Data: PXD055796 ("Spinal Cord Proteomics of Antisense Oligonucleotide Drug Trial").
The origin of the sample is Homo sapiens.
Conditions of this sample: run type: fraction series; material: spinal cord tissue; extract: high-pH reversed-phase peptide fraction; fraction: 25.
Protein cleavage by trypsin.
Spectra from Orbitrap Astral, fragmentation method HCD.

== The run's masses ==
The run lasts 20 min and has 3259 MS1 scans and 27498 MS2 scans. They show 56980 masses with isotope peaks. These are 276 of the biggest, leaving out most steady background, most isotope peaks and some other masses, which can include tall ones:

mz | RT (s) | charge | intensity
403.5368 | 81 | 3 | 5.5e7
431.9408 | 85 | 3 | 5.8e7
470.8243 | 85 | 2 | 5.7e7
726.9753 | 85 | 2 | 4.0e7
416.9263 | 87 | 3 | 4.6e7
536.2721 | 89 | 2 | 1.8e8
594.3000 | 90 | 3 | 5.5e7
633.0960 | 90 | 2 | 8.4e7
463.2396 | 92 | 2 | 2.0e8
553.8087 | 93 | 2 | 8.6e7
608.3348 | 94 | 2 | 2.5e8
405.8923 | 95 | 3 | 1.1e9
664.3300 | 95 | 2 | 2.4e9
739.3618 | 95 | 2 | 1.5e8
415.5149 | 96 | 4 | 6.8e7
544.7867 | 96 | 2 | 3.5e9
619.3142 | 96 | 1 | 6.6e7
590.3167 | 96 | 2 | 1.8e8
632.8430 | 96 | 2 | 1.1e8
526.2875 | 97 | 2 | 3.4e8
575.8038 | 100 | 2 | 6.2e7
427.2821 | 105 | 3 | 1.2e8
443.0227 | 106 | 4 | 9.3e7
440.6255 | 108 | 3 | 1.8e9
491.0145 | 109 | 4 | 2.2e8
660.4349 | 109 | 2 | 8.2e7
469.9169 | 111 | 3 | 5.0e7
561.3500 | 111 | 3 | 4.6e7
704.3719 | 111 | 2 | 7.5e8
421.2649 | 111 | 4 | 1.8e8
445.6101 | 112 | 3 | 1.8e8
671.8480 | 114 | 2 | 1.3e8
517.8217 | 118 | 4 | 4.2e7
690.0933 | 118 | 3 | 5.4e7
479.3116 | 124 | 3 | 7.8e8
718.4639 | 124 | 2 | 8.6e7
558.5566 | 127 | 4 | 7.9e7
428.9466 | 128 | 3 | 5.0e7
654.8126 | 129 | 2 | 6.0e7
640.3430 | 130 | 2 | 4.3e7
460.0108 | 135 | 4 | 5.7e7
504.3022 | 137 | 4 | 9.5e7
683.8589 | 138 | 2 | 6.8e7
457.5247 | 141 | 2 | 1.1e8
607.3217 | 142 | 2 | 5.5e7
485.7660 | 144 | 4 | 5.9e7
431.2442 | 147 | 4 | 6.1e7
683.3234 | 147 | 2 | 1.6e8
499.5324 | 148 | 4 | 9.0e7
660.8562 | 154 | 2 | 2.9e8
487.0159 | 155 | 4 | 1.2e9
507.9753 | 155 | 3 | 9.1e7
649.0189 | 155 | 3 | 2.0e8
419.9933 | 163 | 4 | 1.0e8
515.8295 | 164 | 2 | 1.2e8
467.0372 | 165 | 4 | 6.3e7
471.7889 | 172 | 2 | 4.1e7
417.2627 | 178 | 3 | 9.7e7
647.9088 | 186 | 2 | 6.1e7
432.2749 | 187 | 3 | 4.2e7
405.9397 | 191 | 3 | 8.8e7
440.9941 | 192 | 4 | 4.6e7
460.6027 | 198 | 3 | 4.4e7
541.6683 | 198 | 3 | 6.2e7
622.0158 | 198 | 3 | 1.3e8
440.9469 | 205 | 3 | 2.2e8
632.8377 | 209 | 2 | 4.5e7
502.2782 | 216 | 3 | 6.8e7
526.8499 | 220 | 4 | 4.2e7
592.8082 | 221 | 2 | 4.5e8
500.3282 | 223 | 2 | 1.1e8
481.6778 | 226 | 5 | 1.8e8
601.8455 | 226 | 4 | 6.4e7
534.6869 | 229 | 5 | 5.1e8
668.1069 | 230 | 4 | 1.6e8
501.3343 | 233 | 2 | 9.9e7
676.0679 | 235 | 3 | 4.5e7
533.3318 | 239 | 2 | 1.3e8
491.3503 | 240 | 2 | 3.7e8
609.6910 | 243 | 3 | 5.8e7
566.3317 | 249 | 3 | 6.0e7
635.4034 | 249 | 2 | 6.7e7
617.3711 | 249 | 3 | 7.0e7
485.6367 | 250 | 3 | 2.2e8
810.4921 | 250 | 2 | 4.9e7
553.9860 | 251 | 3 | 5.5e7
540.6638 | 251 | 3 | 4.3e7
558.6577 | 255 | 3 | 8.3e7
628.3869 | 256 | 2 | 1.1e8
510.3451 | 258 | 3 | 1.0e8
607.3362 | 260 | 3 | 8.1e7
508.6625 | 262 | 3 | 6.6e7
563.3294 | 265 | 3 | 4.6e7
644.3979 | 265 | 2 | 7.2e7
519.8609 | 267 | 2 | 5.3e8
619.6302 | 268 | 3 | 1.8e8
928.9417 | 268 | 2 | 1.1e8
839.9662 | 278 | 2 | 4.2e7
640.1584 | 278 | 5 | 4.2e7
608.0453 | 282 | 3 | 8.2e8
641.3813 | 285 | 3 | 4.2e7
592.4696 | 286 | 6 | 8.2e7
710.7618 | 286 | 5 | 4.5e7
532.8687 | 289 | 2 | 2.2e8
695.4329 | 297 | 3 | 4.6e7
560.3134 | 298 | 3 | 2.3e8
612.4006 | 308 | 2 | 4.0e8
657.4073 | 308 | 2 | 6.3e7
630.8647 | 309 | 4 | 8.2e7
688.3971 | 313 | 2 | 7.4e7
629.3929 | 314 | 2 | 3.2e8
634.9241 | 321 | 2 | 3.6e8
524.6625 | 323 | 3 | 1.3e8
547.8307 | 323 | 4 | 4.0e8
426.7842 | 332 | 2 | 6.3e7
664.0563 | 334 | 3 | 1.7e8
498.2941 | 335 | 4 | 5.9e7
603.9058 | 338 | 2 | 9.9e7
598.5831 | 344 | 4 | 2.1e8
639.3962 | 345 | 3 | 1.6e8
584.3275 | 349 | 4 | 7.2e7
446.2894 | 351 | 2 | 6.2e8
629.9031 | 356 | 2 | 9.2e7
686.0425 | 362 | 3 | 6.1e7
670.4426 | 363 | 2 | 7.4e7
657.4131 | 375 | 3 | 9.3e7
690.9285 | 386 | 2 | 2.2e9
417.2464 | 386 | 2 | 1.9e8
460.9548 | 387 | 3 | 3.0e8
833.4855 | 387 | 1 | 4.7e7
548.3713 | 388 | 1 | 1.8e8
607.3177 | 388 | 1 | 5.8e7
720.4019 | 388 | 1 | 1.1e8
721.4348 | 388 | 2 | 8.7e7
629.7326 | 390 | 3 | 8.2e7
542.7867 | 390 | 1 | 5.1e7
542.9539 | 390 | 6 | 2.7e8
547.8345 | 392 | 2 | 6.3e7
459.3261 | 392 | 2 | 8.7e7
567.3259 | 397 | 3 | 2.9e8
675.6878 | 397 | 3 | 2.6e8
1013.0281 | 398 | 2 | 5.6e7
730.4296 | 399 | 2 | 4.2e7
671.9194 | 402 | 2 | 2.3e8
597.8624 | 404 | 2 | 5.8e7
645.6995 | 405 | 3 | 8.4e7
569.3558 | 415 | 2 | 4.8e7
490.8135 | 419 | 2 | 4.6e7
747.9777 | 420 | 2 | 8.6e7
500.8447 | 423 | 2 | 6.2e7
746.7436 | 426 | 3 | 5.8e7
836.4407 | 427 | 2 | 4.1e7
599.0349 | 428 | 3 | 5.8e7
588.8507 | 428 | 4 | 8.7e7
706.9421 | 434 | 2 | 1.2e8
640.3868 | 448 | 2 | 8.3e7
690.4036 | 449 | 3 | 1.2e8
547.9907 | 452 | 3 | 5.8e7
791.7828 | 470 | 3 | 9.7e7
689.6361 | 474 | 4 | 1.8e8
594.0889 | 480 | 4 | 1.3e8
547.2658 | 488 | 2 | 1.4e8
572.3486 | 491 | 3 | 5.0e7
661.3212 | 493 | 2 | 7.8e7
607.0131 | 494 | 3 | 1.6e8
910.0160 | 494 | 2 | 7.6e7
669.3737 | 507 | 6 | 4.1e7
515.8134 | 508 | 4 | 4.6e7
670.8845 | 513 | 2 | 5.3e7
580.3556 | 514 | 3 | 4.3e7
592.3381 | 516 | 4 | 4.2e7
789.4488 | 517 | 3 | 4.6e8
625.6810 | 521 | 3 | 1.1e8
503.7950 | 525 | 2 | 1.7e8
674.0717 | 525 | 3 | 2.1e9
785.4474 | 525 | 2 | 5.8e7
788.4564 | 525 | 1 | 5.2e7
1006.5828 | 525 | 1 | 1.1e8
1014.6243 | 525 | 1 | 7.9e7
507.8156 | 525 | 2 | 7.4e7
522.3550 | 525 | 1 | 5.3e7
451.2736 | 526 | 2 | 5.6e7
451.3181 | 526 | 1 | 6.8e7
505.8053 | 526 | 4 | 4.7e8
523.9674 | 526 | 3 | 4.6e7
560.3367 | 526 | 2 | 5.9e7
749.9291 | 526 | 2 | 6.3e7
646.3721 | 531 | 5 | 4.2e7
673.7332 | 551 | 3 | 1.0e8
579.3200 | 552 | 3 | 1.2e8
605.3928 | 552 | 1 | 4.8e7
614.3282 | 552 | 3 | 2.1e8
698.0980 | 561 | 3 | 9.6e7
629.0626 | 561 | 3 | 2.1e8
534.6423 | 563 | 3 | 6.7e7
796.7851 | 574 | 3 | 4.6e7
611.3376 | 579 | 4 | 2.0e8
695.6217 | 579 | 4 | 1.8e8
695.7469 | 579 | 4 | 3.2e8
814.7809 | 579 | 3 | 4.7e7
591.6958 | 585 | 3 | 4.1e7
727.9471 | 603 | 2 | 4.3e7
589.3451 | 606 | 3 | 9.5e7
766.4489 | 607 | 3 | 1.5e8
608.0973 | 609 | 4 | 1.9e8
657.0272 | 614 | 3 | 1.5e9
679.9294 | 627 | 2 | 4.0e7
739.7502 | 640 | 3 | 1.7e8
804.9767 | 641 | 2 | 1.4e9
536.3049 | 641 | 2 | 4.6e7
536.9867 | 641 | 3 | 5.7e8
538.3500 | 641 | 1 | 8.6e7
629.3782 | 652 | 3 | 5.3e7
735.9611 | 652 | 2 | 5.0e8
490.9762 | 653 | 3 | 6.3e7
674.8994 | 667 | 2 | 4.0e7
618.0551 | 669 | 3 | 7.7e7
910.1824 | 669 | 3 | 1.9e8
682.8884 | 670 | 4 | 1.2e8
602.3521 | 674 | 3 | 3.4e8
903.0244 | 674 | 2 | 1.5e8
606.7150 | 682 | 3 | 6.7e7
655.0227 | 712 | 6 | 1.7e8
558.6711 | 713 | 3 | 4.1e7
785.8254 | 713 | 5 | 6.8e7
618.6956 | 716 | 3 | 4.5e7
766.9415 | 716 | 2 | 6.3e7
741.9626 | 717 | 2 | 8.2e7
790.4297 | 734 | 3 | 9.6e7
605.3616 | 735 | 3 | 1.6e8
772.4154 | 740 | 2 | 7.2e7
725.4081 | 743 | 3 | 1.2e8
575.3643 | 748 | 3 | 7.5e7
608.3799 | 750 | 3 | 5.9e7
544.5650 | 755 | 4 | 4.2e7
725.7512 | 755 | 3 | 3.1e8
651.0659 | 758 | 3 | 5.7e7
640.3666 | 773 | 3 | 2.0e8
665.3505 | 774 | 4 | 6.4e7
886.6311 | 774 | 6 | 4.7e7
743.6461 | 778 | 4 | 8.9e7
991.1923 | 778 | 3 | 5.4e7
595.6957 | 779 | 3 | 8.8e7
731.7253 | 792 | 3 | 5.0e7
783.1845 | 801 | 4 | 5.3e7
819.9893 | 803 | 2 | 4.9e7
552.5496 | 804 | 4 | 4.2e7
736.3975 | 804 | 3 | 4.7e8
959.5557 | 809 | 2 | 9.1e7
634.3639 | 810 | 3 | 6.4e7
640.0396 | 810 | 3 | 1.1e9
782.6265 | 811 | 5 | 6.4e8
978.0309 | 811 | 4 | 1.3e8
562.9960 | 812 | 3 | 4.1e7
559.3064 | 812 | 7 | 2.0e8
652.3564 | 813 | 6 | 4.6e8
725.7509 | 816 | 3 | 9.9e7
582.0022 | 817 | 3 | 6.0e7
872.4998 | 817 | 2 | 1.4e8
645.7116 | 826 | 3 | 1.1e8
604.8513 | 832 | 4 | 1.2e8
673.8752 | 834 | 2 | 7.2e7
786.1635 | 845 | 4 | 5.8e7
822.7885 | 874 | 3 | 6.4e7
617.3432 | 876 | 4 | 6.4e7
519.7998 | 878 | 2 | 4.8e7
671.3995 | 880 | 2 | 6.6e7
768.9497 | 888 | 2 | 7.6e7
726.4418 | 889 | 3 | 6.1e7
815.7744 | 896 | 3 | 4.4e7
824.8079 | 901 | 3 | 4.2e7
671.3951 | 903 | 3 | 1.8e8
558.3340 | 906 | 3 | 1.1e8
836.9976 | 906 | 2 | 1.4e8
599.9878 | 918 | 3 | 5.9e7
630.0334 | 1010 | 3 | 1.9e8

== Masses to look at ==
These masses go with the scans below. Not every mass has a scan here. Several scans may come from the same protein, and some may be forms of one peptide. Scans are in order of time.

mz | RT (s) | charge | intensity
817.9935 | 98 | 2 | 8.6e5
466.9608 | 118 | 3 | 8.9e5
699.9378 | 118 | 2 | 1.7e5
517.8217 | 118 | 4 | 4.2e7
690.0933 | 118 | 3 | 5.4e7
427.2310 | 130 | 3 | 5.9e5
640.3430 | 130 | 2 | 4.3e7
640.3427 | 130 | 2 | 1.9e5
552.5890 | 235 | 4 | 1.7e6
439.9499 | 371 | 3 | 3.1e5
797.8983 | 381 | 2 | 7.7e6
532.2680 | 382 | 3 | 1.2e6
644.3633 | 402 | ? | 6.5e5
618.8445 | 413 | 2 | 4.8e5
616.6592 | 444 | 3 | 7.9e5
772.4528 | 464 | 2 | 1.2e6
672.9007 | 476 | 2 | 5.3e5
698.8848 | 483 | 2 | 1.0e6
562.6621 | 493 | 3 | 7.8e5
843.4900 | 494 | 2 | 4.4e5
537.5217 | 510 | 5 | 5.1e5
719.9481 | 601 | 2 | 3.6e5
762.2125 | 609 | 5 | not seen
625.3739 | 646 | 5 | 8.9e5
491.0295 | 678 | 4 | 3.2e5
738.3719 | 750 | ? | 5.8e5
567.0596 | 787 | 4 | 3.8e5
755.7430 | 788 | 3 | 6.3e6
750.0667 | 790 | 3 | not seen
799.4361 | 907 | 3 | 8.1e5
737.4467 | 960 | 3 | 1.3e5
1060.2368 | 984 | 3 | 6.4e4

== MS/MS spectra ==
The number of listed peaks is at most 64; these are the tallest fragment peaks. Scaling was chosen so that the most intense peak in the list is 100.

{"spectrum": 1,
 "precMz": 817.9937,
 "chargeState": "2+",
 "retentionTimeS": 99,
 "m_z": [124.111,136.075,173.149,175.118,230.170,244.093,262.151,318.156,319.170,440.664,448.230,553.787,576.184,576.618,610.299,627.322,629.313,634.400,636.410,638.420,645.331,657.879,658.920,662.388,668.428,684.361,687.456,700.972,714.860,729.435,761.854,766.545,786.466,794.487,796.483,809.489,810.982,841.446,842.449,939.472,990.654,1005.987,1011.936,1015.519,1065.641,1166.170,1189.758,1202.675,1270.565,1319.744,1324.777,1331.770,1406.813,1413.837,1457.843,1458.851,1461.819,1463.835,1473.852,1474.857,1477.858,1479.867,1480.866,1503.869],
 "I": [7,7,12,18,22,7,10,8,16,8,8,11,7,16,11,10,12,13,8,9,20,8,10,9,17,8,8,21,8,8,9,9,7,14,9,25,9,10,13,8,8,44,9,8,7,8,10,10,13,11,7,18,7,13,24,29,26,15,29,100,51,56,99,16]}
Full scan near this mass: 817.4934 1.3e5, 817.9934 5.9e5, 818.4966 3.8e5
Marked peaks: y1 +R 175.118 | y2 +S 262.151 | y3 +G 319.170 | y6 +PTQ 645.331 | y8 +PV 841.446 | b4 990.654 | y6-H2O 627.322 | a2 766.545
Possible peptides:
  (tmtpro)-GK(tmtpro)PVPTQGSR | good
From: 2',3'-cyclic-nucleotide 3'-phosphodiesterase (CNP, P09543)

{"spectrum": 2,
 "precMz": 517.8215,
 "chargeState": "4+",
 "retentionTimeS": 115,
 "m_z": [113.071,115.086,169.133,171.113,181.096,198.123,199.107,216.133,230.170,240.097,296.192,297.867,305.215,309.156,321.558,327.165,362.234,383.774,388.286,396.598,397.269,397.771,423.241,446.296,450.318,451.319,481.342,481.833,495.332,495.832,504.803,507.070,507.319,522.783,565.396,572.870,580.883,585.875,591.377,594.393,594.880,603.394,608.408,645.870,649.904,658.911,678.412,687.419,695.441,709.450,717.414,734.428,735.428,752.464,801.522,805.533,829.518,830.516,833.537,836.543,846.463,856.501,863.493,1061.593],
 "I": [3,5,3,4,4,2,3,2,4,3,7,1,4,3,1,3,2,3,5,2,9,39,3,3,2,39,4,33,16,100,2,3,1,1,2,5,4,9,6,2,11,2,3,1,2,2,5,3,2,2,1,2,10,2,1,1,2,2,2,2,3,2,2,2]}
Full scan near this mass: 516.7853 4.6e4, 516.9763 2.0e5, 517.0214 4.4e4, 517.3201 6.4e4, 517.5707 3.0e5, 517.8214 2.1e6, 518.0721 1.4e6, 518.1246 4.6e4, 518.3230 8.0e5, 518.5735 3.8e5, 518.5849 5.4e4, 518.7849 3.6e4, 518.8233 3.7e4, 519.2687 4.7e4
Relative to scan 1, the neutral mass is about 433.28 Da heavier. Shifted by that mass: that scan's y1 to 608.408 (y2 here), y2 to 695.441 (y3 here), y3 to 752.464 (y4 here).
Marked peaks: y1 +K(tmtpro) 451.319 | y2 +R(cit) 608.408 | y3 +S 695.441 | y4 +G 752.464 | b1 +(tmtpro)-G 362.234 | b2²⁺ +K(tmtpro) 397.771 | b3²⁺ +P 446.296 | b4²⁺ +V 495.832 | b6²⁺ +PT 594.880 | b7²⁺ +Q 658.911 | b8²⁺ +G 687.419 | y2-NH3 591.377 | y2-NH3²⁺ 296.192 | y3-NH3 678.412 | y4-NH3 735.428 | y5-NH3 863.493 | y7-NH3 1061.593 | b6-H2O²⁺ 585.875 | b7-H2O²⁺ 649.904 | int PT-CO 171.113 | int PT-H2O 181.096 | int PT 199.107 | int PTQ-H2O 309.156 | int PTQ 327.165 | intact tag 305.215
Possible peptides:
  (tmtpro)-GK(tmtpro)PVPTQGSR(cit)K(tmtpro) | good
From: 2',3'-cyclic-nucleotide 3'-phosphodiesterase (CNP, P09543)

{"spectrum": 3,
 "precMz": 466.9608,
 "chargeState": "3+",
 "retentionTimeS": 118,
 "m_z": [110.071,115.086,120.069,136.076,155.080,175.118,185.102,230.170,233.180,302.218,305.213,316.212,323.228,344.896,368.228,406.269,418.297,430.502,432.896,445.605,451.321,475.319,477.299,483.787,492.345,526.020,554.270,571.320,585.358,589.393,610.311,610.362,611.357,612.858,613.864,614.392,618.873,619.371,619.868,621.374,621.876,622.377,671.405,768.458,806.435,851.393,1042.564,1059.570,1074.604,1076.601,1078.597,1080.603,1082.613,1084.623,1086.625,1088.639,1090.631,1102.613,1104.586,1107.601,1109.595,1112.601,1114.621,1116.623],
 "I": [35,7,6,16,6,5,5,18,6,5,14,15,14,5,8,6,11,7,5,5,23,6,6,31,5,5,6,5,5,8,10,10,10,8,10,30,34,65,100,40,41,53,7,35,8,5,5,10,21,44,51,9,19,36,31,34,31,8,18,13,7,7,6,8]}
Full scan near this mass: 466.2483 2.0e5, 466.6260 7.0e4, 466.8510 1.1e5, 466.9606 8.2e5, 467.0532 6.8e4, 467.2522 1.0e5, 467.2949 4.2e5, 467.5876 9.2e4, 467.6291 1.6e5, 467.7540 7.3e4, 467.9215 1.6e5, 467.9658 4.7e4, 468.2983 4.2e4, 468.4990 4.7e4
Marked peaks: y1 +K(tmtpro) 451.321 | y2 +Y 614.392 | y3 +G 671.405 | y4 +P 768.458 | b1 +(tmtpro)-I 418.297 | b2 +G 475.319 | b3²⁺ +R 316.212 | imm Y 136.076 | intact tag 305.213
Possible peptides:
  (tmtpro)-IGRPGYK(tmtpro) | good
From: Splicing factor 3A subunit 2 (SF3A2, Q15428)

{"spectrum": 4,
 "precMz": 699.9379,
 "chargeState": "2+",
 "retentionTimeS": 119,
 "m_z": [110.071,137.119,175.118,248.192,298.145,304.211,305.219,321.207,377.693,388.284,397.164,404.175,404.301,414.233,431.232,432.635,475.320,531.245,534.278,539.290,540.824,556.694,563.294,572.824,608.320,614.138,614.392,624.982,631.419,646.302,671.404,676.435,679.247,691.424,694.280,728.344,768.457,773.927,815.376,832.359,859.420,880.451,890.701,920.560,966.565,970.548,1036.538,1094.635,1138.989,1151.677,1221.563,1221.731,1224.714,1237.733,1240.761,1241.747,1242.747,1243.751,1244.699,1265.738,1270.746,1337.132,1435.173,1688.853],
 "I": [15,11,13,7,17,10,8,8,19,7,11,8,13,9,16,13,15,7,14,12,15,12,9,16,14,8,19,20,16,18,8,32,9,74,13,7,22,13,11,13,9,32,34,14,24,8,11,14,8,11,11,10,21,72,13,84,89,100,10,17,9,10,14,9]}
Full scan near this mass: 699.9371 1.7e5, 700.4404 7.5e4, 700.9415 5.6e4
The same neutral mass as scan 3, in a different charge state and at about the same time. Recurring here: that scan's b2, y3 and y4.
Marked peaks: y3 +GYK(tmtpro) 671.404 | y4 +P 768.457 | b2 +(tmtpro)-IG 475.320 | b3 +R 631.419 | precursor-NH3²⁺ 691.424
Possible peptides:
  (tmtpro)-IGRPGYK(tmtpro) | good
From: Splicing factor 3A subunit 2 (SF3A2, Q15428)

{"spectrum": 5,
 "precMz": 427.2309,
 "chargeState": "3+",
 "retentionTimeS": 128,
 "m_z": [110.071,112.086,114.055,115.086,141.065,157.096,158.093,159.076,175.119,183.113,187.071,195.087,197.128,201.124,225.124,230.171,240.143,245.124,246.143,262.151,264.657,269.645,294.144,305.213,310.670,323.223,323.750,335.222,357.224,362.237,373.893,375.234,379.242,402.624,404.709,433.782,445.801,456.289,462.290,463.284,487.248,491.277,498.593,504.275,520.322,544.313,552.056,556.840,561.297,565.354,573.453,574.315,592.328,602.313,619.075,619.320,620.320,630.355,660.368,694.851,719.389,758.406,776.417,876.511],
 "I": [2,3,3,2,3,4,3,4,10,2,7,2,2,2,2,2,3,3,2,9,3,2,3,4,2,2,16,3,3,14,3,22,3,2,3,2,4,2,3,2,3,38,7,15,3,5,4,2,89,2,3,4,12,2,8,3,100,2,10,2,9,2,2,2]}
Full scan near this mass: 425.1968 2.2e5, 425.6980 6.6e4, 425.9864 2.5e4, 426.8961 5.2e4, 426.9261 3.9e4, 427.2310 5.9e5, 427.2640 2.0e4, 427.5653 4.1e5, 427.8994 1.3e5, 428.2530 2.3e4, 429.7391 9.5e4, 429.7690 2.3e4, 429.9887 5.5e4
Marked peaks: y1 +R 175.119 | y2 +S 262.151 | y3 +L 375.234 | y4 +E 504.275 | y5 +G 561.297 | y6 +V 660.368 | b1 +(tmtpro)-G 362.237 | b2 +E 491.277 | b3 +E 620.320 | b4 +V 719.389 | b5 +G 776.417 | y1-NH3 158.093 | y2-NH3 245.124 | y3-H2O 357.224 | y4-NH3 487.248 | b3-H2O 602.313 | b5-H2O 758.406 | a2 463.284 | a3 592.328 | int VG 157.096 | int GE-CO 159.076 | int LS-H2O 183.113 | int GE 187.071 | int LS 201.124 | imm R-NH3 112.086 | intact tag 305.213
Possible peptides:
  (tmtpro)-GEEVGELSR | firm
From: 2',3'-cyclic-nucleotide 3'-phosphodiesterase (CNP, P09543)

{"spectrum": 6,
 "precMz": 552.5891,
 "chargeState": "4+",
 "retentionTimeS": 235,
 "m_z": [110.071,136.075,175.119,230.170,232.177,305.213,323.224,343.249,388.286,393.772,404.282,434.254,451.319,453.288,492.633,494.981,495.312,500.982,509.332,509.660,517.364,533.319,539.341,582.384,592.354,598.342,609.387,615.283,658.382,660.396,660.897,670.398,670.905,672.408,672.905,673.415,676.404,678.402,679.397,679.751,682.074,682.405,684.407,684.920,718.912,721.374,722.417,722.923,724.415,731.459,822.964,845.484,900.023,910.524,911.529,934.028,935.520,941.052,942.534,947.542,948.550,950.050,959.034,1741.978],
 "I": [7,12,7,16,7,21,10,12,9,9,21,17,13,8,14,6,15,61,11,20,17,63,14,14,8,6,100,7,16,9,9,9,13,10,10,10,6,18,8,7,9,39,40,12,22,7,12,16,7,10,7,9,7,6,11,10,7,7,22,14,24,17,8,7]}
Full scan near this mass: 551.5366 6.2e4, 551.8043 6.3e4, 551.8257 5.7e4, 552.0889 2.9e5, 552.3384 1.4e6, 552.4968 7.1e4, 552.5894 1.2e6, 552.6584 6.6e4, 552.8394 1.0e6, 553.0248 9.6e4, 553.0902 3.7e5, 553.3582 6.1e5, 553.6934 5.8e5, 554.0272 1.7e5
Marked peaks: y1 +K(tmtpro) 451.319 | y3 +GT 609.387 | y4 +D 724.415 | y7³⁺ +K(tmtpro)YR 492.633 | y9²⁺ +VD 845.484 | b1 +(tmtpro)-V 404.282 | b2 +I 517.364 | b4 +VD 731.459 | b5²⁺ +K(tmtpro) 582.384 | b7³⁺ +YR 494.981 | b8³⁺ +D 533.319 | imm Y 136.075 | intact tag 305.213 | b7³⁺+i 495.312
Possible peptides:
  (tmtpro)-VIVDK(tmtpro)YRDGTK(tmtpro) as its M+1 isotope | firm
From: 2',3'-cyclic-nucleotide 3'-phosphodiesterase (CNP, P09543)

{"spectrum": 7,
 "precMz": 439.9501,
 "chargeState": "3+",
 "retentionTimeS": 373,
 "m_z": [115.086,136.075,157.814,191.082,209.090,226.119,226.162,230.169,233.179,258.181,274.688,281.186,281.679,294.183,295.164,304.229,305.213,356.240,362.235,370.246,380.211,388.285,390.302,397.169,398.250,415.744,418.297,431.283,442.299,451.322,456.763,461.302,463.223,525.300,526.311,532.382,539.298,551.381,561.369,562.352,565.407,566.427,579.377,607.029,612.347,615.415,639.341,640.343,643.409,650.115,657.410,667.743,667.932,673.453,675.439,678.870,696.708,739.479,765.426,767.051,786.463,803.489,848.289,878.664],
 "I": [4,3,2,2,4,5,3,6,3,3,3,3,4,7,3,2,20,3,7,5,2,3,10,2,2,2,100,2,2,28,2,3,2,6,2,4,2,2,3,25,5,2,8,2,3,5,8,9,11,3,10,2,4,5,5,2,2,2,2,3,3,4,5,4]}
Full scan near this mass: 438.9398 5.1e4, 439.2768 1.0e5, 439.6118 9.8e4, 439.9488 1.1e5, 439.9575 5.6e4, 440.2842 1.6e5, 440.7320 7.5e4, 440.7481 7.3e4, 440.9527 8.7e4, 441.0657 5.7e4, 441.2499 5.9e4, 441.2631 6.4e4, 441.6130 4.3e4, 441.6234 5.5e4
Marked peaks: y1 +K(tmtpro) 451.322 | y1²⁺ 226.162 | y2²⁺ +P 274.688 | y5 +PGT 803.489 | b1 +(tmtpro)-L 418.297 | y5-NH3 786.463 | a1 390.302 | intact tag 305.213
Possible peptides:
  (tmtpro)-LPPGTPK(tmtpro) | speculative
From: Trafficking protein particle complex subunit 14 (TRAPPC14, Q8WVR3), if the peptide is right

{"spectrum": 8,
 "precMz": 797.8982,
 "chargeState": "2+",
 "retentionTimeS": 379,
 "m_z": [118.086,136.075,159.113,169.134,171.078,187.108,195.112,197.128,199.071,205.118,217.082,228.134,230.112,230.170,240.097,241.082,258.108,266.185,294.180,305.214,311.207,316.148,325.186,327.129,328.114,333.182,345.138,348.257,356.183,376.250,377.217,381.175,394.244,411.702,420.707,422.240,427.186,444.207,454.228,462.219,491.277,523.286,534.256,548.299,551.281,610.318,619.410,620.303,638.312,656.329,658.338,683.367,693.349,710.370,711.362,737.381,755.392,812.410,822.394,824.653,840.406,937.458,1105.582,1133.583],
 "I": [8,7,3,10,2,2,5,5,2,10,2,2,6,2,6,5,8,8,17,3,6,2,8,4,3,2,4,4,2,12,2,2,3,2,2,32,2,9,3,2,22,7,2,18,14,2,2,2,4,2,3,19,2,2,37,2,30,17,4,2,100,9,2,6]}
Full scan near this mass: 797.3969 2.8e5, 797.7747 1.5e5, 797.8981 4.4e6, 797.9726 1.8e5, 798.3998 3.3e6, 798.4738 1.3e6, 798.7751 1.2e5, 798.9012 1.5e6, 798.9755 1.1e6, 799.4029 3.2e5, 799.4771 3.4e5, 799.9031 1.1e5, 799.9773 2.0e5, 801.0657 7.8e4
Marked peaks: y1 +V 118.086 | y2 +S 205.118 | y4 +QE 462.219 | y6 +PV 658.338 | y7 +P 755.392 | b1 +(tmtpro)-A 376.250 | b2 +D 491.277 | b3 +G 548.299 | b4 +Y 711.362 | b5 +E 840.406 | b6 +P 937.458 | b8 +PV 1133.583 | y2-H2O 187.108 | y3-H2O 316.148 | y4-H2O 444.207 | y7-H2O 737.381 | b4-H2O 693.349 | b5-H2O 822.394 | a1 348.257 | a4 683.367 | a5 812.410 | a8 1105.582 | int PV-CO 169.134 | int PP 195.112 | int PV 197.128 | int ES-H2O 199.071 | int ES 217.082 | int VQ 228.134 | int QE-CO 230.112 | int QE-H2O 240.097 | int QE 258.108 | int PPV 294.180 | int PVQ 325.186 | int QES-H2O 327.129 | int QES 345.138 | int PPVQ 422.240 | int PVQE 454.228 | int PPVQE 551.281 | int PPVQES 638.312 | imm Y 136.075 | intact tag 305.214
Possible peptides:
  (tmtpro)-ADGYEPPVQESV | firm
From: Small ribosomal subunit protein eS1 (RPS3A, P61247)

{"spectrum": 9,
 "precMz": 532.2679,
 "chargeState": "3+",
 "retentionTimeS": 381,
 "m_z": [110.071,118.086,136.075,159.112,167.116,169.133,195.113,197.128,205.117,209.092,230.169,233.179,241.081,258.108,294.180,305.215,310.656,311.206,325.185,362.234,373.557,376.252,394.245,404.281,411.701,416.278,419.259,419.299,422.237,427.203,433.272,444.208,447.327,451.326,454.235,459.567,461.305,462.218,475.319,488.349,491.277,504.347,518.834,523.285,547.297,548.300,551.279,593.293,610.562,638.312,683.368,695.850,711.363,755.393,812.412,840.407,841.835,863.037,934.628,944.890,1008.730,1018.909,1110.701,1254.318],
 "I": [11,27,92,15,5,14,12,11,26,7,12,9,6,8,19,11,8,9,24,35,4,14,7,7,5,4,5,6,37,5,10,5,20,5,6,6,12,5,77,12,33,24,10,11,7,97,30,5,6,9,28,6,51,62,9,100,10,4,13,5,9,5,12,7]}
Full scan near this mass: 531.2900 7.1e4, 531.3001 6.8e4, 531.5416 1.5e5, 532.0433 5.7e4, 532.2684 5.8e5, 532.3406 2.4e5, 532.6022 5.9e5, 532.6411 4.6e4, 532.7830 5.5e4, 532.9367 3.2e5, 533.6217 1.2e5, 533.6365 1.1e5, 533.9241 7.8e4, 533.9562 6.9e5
The same neutral mass as scan 8, at another charge and at about the same time. Recurring here: scan 8's b2, b3, b4, b5, y1, y2, y4 and y7.
Marked peaks: y1 +V 118.086 | y2 +S 205.117 | y4 +QE 462.218 | y7 +PPV 755.393 | b1 +(tmtpro)-A 376.252 | b2 +D 491.277 | b3 +G 548.300 | b4 +Y 711.363 | b5 +E 840.407 | y4-H2O 444.208 | a4 683.368 | a5 812.412 | int PP-CO 167.116 | int PV-CO 169.133 | int PP 195.113 | int PV 197.128 | int QE 258.108 | int PPV 294.180 | int PVQ 325.185 | int PPVQ 422.237 | int PPVQE 551.279 | int PPVQES 638.312 | imm Y 136.075 | intact tag 305.215
Possible peptides:
  (tmtpro)-ADGYEPPVQESV | firm
From: Small ribosomal subunit protein eS1 (RPS3A, P61247)

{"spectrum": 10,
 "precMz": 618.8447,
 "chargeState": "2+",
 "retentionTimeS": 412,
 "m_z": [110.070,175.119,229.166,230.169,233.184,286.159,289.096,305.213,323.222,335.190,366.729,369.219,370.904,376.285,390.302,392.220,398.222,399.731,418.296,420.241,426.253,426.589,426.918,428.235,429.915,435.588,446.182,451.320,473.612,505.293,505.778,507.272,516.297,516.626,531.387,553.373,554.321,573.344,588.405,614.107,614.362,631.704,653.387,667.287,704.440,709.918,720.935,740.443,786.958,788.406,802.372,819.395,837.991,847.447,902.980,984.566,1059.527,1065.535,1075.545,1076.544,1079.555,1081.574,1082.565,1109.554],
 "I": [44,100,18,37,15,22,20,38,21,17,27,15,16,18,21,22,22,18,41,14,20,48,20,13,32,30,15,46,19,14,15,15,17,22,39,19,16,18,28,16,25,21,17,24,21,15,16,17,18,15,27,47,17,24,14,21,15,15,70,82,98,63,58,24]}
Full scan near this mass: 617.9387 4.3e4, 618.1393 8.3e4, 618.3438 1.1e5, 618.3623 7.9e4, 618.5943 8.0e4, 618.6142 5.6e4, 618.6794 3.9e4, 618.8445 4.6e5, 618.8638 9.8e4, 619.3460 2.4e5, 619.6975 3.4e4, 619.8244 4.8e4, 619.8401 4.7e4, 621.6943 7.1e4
Marked peaks: y1 +R 175.119 | y6 819.395 | b1 +(tmtpro)-L 418.296 | b2 +L 531.387 | b3 +G 588.405 | y3-NH3 446.182 | y6-NH3 802.372 | a1 390.302 | intact tag 305.213
Possible peptides:
  (tmtpro)-LLGWC(cam)QR | fair
From: [F-actin]-monooxygenase MICAL3 (MICAL3, Q7RTP6), if the peptide is right

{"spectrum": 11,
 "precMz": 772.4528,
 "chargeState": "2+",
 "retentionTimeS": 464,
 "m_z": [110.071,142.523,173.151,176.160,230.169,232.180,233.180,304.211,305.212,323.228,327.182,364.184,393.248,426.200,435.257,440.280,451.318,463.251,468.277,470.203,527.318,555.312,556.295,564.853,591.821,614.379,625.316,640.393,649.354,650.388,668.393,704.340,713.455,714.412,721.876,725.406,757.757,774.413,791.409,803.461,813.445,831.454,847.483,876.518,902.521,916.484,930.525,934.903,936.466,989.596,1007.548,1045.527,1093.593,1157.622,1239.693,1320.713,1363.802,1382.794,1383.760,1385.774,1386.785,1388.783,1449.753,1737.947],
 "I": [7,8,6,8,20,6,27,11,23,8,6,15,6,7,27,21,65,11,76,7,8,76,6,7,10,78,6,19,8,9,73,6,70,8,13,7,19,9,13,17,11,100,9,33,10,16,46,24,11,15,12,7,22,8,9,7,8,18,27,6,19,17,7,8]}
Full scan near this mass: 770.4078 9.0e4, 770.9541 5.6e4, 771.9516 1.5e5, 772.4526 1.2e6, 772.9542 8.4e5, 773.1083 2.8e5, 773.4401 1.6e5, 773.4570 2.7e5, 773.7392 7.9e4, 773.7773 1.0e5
Marked peaks: y1 +K(tmtpro) 451.318 | y2 +Y 614.379 | y3 +V 713.455 | y4 +Y 876.518 | y5 +I 989.596 | b1 +(tmtpro)-Y 468.277 | b2 +S 555.312 | b3 +I 668.393 | b4 +Y 831.454 | b5 +V 930.525 | b6 +Y 1093.593 | b3-H2O 650.388 | b4-H2O 813.445 | a1 440.280 | a2 527.318 | a3 640.393 | a4 803.461 | int SIY 364.184 | int YVY 426.200 | int SIYV 463.251 | intact tag 305.212
Possible peptides:
  (tmtpro)-YSIYVYK(tmtpro) | firm
From: Histone H2B type 3-B (H2BC26, Q8N257) (or a close relative)

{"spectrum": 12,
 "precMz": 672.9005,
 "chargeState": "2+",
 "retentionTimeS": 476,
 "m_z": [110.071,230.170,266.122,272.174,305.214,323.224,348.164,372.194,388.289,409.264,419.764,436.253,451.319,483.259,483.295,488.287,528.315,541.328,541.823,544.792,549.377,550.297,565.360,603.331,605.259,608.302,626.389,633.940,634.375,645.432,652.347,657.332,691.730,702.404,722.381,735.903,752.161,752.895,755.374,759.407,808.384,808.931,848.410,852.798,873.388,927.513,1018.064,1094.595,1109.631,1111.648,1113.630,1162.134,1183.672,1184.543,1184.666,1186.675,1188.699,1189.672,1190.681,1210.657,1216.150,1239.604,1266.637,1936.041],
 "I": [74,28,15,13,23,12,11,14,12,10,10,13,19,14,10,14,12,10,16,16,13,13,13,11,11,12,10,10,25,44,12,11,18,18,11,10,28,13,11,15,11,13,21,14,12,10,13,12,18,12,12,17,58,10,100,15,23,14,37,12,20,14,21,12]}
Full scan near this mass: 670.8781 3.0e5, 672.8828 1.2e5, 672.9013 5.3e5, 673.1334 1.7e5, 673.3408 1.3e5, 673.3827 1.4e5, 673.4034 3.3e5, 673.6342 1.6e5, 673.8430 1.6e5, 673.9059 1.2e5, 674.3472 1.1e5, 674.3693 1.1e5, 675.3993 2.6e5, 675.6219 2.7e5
Marked peaks: y2 +PR 272.174 | y5 +MTV 603.331 | y8 +LNP 927.513 | b3 +(tmtpro)-ILN 645.432 | intact tag 305.214
Possible peptides:
  (tmtpro)-ILNPMTVPR | good
From: Conserved oligomeric Golgi complex subunit 3 (COG3, Q96JB2)

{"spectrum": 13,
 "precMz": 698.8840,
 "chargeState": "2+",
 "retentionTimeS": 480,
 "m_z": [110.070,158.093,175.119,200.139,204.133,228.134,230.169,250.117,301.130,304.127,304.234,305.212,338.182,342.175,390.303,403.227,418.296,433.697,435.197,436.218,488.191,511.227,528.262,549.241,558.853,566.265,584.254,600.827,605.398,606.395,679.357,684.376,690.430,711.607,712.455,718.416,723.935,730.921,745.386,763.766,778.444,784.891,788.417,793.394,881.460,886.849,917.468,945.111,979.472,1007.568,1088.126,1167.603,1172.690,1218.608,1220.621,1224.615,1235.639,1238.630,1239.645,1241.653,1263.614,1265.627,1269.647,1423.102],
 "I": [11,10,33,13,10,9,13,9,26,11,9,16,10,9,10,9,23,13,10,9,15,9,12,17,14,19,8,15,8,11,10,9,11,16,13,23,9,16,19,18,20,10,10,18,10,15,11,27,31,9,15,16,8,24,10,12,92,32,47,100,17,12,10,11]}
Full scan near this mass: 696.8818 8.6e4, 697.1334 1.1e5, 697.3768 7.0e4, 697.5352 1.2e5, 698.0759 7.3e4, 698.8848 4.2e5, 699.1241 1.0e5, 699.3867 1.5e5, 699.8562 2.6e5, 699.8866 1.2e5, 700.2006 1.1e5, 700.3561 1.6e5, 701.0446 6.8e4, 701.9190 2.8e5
Marked peaks: y1 +R 175.119 | y2 +Y 338.182 | y4 +NN 566.265 | y5 +L 679.357 | y6 +N 793.394 | y7 +W 979.472 | b1 +(tmtpro)-L 418.296 | b3 +WN 718.416 | y1-NH3 158.093 | y3-NH3 435.197 | y4-NH3 549.241 | a1 390.303 | a3 690.430 | int NLN 342.175 | intact tag 305.212
Possible peptides:
  (tmtpro)-LWNLNNYR | firm
From: Pre-mRNA-processing-splicing factor 8 (PRPF8, Q6P2Q9)

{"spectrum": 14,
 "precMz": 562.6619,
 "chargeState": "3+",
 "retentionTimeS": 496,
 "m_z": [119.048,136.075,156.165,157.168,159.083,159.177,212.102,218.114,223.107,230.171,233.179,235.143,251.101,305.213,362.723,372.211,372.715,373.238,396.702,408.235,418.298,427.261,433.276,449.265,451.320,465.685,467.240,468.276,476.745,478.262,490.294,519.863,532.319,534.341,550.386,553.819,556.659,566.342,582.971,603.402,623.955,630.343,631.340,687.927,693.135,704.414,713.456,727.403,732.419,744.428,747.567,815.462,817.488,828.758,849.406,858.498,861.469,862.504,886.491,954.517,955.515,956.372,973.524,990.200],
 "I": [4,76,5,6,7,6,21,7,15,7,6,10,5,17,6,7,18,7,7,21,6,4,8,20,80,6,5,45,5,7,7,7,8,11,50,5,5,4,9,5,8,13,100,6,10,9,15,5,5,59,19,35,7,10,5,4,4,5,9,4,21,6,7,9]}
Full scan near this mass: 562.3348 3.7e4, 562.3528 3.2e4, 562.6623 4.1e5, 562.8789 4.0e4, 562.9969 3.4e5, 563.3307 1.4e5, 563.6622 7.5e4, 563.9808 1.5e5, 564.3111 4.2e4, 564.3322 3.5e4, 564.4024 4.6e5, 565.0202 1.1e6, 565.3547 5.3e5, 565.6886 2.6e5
Marked peaks: y1 +K(tmtpro) 451.320 | y2 +V 550.386 | y3 +Y 713.456 | b1 +(tmtpro)-Y 468.276 | b2 +Y 631.340 | b3 +I 744.428 | b4 +A 815.462 | b5 +A 886.491 | b6 +S 973.524 | y5-H2O²⁺ 427.261 | b6-H2O 955.515 | a5 858.498 | precursor-H2O³⁺ 556.659 | int SY-CO 223.107 | int SY 251.101 | imm Y 136.075 | intact tag 305.213
Possible peptides:
  (tmtpro)-YYIAASYVK(tmtpro) | firm
From: Gamma-glutamyl hydrolase (GGH, Q92820)

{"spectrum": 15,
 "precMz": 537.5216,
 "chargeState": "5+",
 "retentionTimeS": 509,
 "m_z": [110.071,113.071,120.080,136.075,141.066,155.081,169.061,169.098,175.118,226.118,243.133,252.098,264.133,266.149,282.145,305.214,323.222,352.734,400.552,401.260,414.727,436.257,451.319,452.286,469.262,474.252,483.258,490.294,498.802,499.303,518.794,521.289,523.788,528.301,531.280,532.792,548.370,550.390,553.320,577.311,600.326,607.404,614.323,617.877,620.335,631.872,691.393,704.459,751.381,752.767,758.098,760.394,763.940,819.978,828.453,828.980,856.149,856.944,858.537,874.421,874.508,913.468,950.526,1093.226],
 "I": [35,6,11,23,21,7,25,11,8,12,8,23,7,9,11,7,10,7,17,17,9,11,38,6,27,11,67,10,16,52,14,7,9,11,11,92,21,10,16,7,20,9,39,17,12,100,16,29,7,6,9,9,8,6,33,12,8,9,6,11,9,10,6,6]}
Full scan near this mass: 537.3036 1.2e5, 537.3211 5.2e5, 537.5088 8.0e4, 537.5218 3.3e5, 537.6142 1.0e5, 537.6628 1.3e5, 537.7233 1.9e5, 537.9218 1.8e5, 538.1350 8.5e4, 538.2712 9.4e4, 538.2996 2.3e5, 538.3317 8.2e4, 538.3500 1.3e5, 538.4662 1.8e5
Marked peaks: y1 +K(tmtpro) 451.319 | y2 +V 550.390 | y3 +G 607.404 | y4 +P 704.459 | y4²⁺ 352.734 | y5²⁺ +P 401.260 | y6 +G 858.537 | b1 +(tmtpro)-M 436.257 | b3²⁺ +EK(tmtpro) 499.303 | b6²⁺ +PPA 631.872 | b10²⁺ 828.980 | b3-H2O²⁺ 490.294 | b9-NH3²⁺ 763.940 | b10-H2O²⁺ 819.978 | int PAG 226.118 | int PPS-H2O 264.133 | int PPA 266.149 | int PPS 282.145 | intact tag 305.214
Possible peptides:
  (tmtpro)-MEK(tmtpro)PPAPPSLPAGPPGVK(tmtpro) as its M+1 isotope | firm
From: Splicing factor 3A subunit 2 (SF3A2, Q15428)

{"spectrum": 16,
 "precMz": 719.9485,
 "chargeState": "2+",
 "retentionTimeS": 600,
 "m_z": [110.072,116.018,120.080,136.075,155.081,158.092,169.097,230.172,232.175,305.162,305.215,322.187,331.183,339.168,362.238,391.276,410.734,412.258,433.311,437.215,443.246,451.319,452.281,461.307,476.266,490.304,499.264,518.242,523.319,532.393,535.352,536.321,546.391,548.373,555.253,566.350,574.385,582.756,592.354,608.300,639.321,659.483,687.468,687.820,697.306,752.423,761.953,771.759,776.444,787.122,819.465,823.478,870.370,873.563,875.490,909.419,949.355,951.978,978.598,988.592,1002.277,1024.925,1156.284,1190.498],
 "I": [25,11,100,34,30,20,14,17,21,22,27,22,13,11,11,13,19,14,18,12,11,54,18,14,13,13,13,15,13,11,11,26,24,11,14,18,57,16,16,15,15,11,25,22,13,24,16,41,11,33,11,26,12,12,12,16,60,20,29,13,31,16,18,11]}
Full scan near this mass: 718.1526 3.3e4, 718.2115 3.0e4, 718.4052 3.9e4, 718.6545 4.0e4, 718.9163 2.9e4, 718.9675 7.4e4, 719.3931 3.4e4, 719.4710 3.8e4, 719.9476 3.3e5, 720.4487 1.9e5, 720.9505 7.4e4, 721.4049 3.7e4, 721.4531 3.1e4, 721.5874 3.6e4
Marked peaks: y1 +K(tmtpro) 451.319 | y2 +D 566.350 | y3 +W 752.423 | y5 +LL 978.598 | b1 +(tmtpro)-G 362.238 | b2 +V 461.307 | b3 +L 574.385 | b4 +L 687.468 | b5 +W 873.563 | b6 +D 988.592 | a2 433.311 | a3 546.391 | a4 659.483 | intact tag 305.215
Possible peptides:
  (tmtpro)-GVLLWDK(tmtpro) | firm
From: 5'-nucleotidase domain-containing protein 3 (NT5DC3, Q86UY8)

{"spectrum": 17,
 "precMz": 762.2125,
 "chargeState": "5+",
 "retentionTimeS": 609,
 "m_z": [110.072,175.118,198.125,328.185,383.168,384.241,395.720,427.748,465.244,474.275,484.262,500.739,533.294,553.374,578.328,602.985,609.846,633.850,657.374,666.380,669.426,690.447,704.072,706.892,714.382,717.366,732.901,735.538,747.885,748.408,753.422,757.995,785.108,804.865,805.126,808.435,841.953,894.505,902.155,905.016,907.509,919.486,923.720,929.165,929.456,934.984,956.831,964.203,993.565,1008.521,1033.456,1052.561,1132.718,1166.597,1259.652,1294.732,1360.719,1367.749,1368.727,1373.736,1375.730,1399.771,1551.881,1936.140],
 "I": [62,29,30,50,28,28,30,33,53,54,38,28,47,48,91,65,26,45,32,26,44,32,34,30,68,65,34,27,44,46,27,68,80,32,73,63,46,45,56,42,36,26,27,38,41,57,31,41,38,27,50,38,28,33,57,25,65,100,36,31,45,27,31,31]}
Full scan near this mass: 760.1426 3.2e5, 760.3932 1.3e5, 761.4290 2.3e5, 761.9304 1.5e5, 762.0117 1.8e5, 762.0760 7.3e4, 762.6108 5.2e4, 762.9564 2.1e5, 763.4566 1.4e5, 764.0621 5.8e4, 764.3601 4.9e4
Marked peaks: y5 993.565 | y7²⁺ +PQ 609.846 | y8²⁺ +L 666.380 | b1 +(tmtpro)-C(cam) 465.244 | b2 +I 578.328 | b4 +VM 808.435 | b5 +V 907.509 | b9 1375.730 | y8-H2O²⁺ 657.374 | imm H 110.072
Possible peptides:
  (tmtpro)-C(cam)IVMVPQWGTHQTVHLPGQLPQHEYLK(tmtpro) as its M+2 isotope | good
From: Pre-mRNA-processing-splicing factor 8 (PRPF8, Q6P2Q9)

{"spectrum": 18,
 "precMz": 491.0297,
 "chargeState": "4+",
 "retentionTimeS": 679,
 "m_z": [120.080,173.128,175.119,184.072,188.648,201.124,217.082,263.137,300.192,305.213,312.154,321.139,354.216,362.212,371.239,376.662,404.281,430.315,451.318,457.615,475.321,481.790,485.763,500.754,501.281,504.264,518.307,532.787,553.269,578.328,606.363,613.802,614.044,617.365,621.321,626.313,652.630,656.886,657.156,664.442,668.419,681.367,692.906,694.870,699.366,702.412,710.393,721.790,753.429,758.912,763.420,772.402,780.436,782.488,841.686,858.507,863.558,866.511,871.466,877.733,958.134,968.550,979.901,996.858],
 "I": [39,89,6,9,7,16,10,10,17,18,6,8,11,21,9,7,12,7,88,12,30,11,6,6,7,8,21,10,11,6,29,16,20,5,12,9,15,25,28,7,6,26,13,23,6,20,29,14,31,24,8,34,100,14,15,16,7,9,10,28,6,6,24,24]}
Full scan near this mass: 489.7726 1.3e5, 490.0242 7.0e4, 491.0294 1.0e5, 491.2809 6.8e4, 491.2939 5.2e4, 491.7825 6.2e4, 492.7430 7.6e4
Marked peaks: y1 +K(tmtpro) 451.318 | b1 +(tmtpro)-V 404.281 | b2 +A 475.321 | b3 +M 606.363 | b4 +F 753.429 | b5 +L 866.511 | imm F 120.080 | intact tag 305.213
Possible peptides:
  (tmtpro)-VAMFLTDSNNIK(tmtpro) | firm
From: Lysine--tRNA ligase (KARS1, Q15046)

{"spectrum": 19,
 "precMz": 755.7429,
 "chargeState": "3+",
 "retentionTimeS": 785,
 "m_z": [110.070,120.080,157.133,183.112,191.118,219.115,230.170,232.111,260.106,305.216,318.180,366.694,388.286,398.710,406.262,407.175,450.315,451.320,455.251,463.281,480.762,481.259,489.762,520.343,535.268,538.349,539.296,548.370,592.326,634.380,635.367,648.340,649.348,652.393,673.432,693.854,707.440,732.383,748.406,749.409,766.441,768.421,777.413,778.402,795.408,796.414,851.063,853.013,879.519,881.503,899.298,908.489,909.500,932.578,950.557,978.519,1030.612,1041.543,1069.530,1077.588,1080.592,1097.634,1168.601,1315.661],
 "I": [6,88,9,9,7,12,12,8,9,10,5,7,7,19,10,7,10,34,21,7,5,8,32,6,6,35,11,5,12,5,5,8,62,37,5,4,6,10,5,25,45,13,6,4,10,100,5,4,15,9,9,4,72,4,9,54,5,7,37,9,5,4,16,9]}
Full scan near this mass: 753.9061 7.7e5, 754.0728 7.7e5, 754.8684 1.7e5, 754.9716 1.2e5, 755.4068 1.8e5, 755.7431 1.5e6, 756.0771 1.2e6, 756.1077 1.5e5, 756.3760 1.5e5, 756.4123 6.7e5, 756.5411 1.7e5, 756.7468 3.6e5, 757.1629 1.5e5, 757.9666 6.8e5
Marked peaks: y1 +K(tmtpro) 451.320 | y2 +S 538.349 | y3 +N 652.393 | y4 +N 766.441 | y5 +I 879.519 | y6 +A 950.557 | y7 +F 1097.634 | b1 +(tmtpro)-T 406.262 | b2 +G 463.281 | b3 +E 592.326 | b4 +G 649.348 | b5 +F 796.414 | b6 +L 909.500 | b7 +C(cam) 1069.530 | b8 +V 1168.601 | b9 +F 1315.661 | y2-H2O 520.343 | y3-H2O 634.380 | y3-NH3 635.367 | y4-NH3 749.409 | y7-NH3 1080.592 | b5-H2O 778.402 | a5 768.421 | a6 881.503 | int FA-CO 191.118 | int FA 219.115 | int C(cam)V-CO 232.111 | int C(cam)V 260.106 | int GFL 318.180 | int C(cam)VF 407.175 | imm F 120.080 | intact tag 305.216
Possible peptides:
  (tmtpro)-TGEGFLC(cam)VFAINNSK(tmtpro) | firm
From: GTPase NRas (NRAS, P01111)

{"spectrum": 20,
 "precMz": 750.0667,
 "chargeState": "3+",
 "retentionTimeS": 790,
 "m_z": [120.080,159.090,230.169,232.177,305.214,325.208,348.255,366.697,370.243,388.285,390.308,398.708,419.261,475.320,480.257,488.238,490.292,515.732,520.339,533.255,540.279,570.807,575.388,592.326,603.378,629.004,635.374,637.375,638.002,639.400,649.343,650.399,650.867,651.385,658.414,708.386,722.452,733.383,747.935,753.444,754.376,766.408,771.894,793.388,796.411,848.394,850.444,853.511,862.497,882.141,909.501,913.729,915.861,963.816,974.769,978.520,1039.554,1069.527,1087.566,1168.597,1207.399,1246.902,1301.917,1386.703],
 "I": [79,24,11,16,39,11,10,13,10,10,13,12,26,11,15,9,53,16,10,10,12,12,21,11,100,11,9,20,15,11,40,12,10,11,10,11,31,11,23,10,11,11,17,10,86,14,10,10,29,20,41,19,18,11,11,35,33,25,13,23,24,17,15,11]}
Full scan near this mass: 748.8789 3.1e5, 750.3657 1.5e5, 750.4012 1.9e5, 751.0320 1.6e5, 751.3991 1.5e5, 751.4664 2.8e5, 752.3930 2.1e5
Relative to scan 19, this peptide measures about 17.03 Da lighter. Recurring here: scan 19's b3, b4, b5, b6, b7 and b8. Shifted by that mass: scan 19's y3 to 635.374, y5 to 862.497.
Marked peaks: y3 +N(-nh3)SK(tmtpro) 635.374 | y5 +IN 862.497 | b3 +(tmtpro)-TGE 592.326 | b4 +G 649.343 | b5 +F 796.411 | b6 +L 909.501 | b7 +C(cam) 1069.527 | b8 +V 1168.597 | b10 +FA 1386.703 | y2-H2O 520.339 | y4-NH3²⁺ 366.697 | imm F 120.080 | intact tag 305.214
Possible peptides:
  (tmtpro)-TGEGFLC(cam)VFAINN(-nh3)SK(tmtpro) | tentative
  (tmtpro)-TGEGFLC(cam)VFAIN(-nh3)NSK(tmtpro) | speculative
Positional isomers that this scan does not fully resolve.
From: GTPase NRas (NRAS, P01111), if the peptide is right

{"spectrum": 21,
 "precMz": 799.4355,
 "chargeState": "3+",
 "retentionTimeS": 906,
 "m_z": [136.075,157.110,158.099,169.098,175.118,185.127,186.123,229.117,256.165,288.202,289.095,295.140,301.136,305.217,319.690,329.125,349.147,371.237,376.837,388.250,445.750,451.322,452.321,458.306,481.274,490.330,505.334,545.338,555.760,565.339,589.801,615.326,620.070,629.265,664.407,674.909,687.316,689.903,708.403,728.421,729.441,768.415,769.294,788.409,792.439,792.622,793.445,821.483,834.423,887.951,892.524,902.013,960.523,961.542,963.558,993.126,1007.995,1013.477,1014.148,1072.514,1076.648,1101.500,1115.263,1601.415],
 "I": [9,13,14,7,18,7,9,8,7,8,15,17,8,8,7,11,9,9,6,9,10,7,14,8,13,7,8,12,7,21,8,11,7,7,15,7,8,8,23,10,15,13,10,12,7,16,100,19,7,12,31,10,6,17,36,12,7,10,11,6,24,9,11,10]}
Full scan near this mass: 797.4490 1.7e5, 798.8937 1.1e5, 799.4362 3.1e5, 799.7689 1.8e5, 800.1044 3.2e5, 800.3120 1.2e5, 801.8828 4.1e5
Marked peaks: y1 +R 175.118 | y2 +L 288.202 | y4 +GL 458.306 | y5 +S 545.338 | y6 +Y 708.403 | y7 +I 821.483 | y8 +A 892.524 | y9 +A 963.558 | y10 +L 1076.648 | b2 +(tmtpro)-M(ox)L 565.339 | b3 +V 664.407 | b4 +E 793.445 | b6 +PA 961.542 | b4-CH4SO 729.441 | int PA 169.098 | int AL 185.127 | int VE 229.117 | int AAL 256.165 | int AC(cam)G 289.095 | int PAC(cam) 329.125 | imm Y 136.075 | intact tag 305.217
Possible peptides:
  (tmtpro)-M(ox)LVEPAC(cam)GAALAAIYSGLLR | firm
From: Serine dehydratase-like (SDSL, Q96GA7)

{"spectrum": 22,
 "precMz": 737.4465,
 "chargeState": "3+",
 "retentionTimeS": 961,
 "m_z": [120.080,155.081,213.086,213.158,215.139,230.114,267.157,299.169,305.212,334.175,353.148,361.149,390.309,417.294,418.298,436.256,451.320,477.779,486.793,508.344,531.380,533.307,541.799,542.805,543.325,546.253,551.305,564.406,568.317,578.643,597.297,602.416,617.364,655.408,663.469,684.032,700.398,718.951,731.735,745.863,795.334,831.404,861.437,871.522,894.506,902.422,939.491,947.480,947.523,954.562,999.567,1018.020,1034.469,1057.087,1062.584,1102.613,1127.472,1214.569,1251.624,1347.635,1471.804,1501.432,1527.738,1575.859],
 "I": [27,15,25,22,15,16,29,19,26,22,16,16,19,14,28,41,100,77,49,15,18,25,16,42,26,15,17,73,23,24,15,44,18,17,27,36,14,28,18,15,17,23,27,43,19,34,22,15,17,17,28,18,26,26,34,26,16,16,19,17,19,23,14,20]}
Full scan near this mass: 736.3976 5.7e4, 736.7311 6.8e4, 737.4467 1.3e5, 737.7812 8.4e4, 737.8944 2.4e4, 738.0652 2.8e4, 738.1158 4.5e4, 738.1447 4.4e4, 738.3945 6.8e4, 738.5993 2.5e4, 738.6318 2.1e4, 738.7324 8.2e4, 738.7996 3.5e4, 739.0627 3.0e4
Marked peaks: y1 +K(tmtpro) 451.320 | y2 +L 564.406 | y3 +V 663.469 | b1 +(tmtpro)-L 418.298 | b2 +L 531.380 | b3 +A 602.416 | b6 +GPD 871.522 | b7-H2O 954.562 | a1 390.309 | int SFV 334.175 | imm F 120.080 | intact tag 305.212
Possible peptides:
  (tmtpro)-LLAGPDTEVLSFVLK(tmtpro) | firm
From: Ras association domain-containing protein 5 (RASSF5, Q8WWW0)

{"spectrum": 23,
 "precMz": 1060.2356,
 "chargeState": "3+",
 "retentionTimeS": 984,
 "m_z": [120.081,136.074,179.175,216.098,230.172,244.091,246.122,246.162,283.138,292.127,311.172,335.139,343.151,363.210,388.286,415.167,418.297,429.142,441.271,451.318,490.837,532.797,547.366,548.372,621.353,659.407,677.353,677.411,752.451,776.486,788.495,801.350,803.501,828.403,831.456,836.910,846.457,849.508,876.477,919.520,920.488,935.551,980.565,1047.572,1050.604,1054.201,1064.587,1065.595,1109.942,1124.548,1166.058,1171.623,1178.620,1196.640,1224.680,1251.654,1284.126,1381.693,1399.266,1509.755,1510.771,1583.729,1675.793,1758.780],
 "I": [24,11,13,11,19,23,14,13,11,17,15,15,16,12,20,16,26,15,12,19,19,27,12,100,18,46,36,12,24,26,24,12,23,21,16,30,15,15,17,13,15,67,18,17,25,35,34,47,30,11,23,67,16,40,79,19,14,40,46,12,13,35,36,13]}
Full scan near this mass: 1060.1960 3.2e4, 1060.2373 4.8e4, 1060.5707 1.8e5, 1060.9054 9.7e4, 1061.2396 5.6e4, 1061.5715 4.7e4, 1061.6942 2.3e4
Marked peaks: y1 +K(tmtpro) 451.318 | y2 +P 548.372 | y3 +E 677.411 | y4 +V 776.486 | b1 +(tmtpro)-L 418.297 | b5 935.551 | b6 +E 1064.587 | b9 +MAD 1381.693 | b10 +Q 1509.755 | y3-H2O 659.407 | b6-NH3 1047.572 | b7-NH3 1178.620 | int VLVE 441.271 | imm F 120.081 | imm Y 136.074 | b10+i 1510.771
Possible peptides:
  (tmtpro)-LEQLFEMADQYQYQVVLVEPK(tmtpro) | firm
From: 2',3'-cyclic-nucleotide 3'-phosphodiesterase (CNP, P09543)

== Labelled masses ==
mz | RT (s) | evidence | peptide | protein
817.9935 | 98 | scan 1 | (tmtpro)-GK(tmtpro)PVPTQGSR | CNP
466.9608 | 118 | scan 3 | (tmtpro)-IGRPGYK(tmtpro) | SF3A2
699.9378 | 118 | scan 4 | (tmtpro)-IGRPGYK(tmtpro) | SF3A2
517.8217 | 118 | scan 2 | (tmtpro)-GK(tmtpro)PVPTQGSR(cit)K(tmtpro) | CNP
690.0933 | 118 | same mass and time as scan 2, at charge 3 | (tmtpro)-GK(tmtpro)PVPTQGSR(cit)K(tmtpro) | CNP
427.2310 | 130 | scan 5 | (tmtpro)-GEEVGELSR | CNP
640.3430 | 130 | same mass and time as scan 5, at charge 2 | (tmtpro)-GEEVGELSR | CNP
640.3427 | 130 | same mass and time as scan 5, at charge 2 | (tmtpro)-GEEVGELSR | CNP
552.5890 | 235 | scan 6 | (tmtpro)-VIVDK(tmtpro)YRDGTK(tmtpro) as its M+1 isotope | CNP
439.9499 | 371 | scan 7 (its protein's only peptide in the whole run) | (tmtpro)-LPPGTPK(tmtpro) (only a guess) | TRAPPC14, if the peptide is right (rests on one peptide)
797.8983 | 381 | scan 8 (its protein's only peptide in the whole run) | (tmtpro)-ADGYEPPVQESV | RPS3A (rests on one peptide)
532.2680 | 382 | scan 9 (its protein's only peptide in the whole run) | (tmtpro)-ADGYEPPVQESV | RPS3A (rests on one peptide)
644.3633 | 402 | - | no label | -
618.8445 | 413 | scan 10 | (tmtpro)-LLGWC(cam)QR (uncertain) | MICAL3, if the peptide is right
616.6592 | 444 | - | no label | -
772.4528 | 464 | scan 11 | (tmtpro)-YSIYVYK(tmtpro) | H2BC26 (or a close relative)
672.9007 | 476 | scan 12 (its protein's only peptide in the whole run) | (tmtpro)-ILNPMTVPR | COG3 (rests on one peptide)
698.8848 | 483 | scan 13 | (tmtpro)-LWNLNNYR | PRPF8
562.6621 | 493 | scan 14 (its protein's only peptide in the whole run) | (tmtpro)-YYIAASYVK(tmtpro) | GGH (rests on one peptide)
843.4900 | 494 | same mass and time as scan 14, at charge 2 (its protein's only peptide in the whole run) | (tmtpro)-YYIAASYVK(tmtpro) | GGH (rests on one peptide)
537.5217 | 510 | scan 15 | (tmtpro)-MEK(tmtpro)PPAPPSLPAGPPGVK(tmtpro) as its M+1 isotope | SF3A2
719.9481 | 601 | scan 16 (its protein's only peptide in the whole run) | (tmtpro)-GVLLWDK(tmtpro) | NT5DC3 (rests on one peptide)
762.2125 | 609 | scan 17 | (tmtpro)-C(cam)IVMVPQWGTHQTVHLPGQLPQHEYLK(tmtpro) as its M+2 isotope | PRPF8
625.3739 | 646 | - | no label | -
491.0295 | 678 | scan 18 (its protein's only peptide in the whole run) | (tmtpro)-VAMFLTDSNNIK(tmtpro) | KARS1 (rests on one peptide)
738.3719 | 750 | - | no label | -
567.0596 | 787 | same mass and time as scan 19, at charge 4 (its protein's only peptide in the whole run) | (tmtpro)-TGEGFLC(cam)VFAINNSK(tmtpro) | NRAS (rests on one peptide)
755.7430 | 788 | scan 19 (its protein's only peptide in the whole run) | (tmtpro)-TGEGFLC(cam)VFAINNSK(tmtpro) | NRAS (rests on one peptide)
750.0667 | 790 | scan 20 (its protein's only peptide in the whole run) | (tmtpro)-TGEGFLC(cam)VFAINN(-nh3)SK(tmtpro) (uncertain) | NRAS, if the peptide is right (rests on one peptide)
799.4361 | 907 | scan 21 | (tmtpro)-M(ox)LVEPAC(cam)GAALAAIYSGLLR | SDSL
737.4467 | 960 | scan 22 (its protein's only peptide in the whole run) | (tmtpro)-LLAGPDTEVLSFVLK(tmtpro) | RASSF5 (rests on one peptide)
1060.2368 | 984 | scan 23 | (tmtpro)-LEQLFEMADQYQYQVVLVEPK(tmtpro) | CNP

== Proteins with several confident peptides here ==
- Scans 1, 2, 5, 6 and 23: 5 peptides of 2',3'-cyclic-nucleotide 3'-phosphodiesterase (CNP, P09543). These scans cover residues 69-79, 131-151, 361-369 and 401-411 of its 421 residues.
- Scans 3, 4 and 15: 2 peptides of Splicing factor 3A subunit 2 (SF3A2, Q15428). These scans cover residues 112-118 and 214-231 of its 464 residues.
- Scans 13 and 17: 2 peptides of Pre-mRNA-processing-splicing factor 8 (PRPF8, Q6P2Q9). These scans cover residues 1464-1471 and 2144-2170 of its 2335 residues.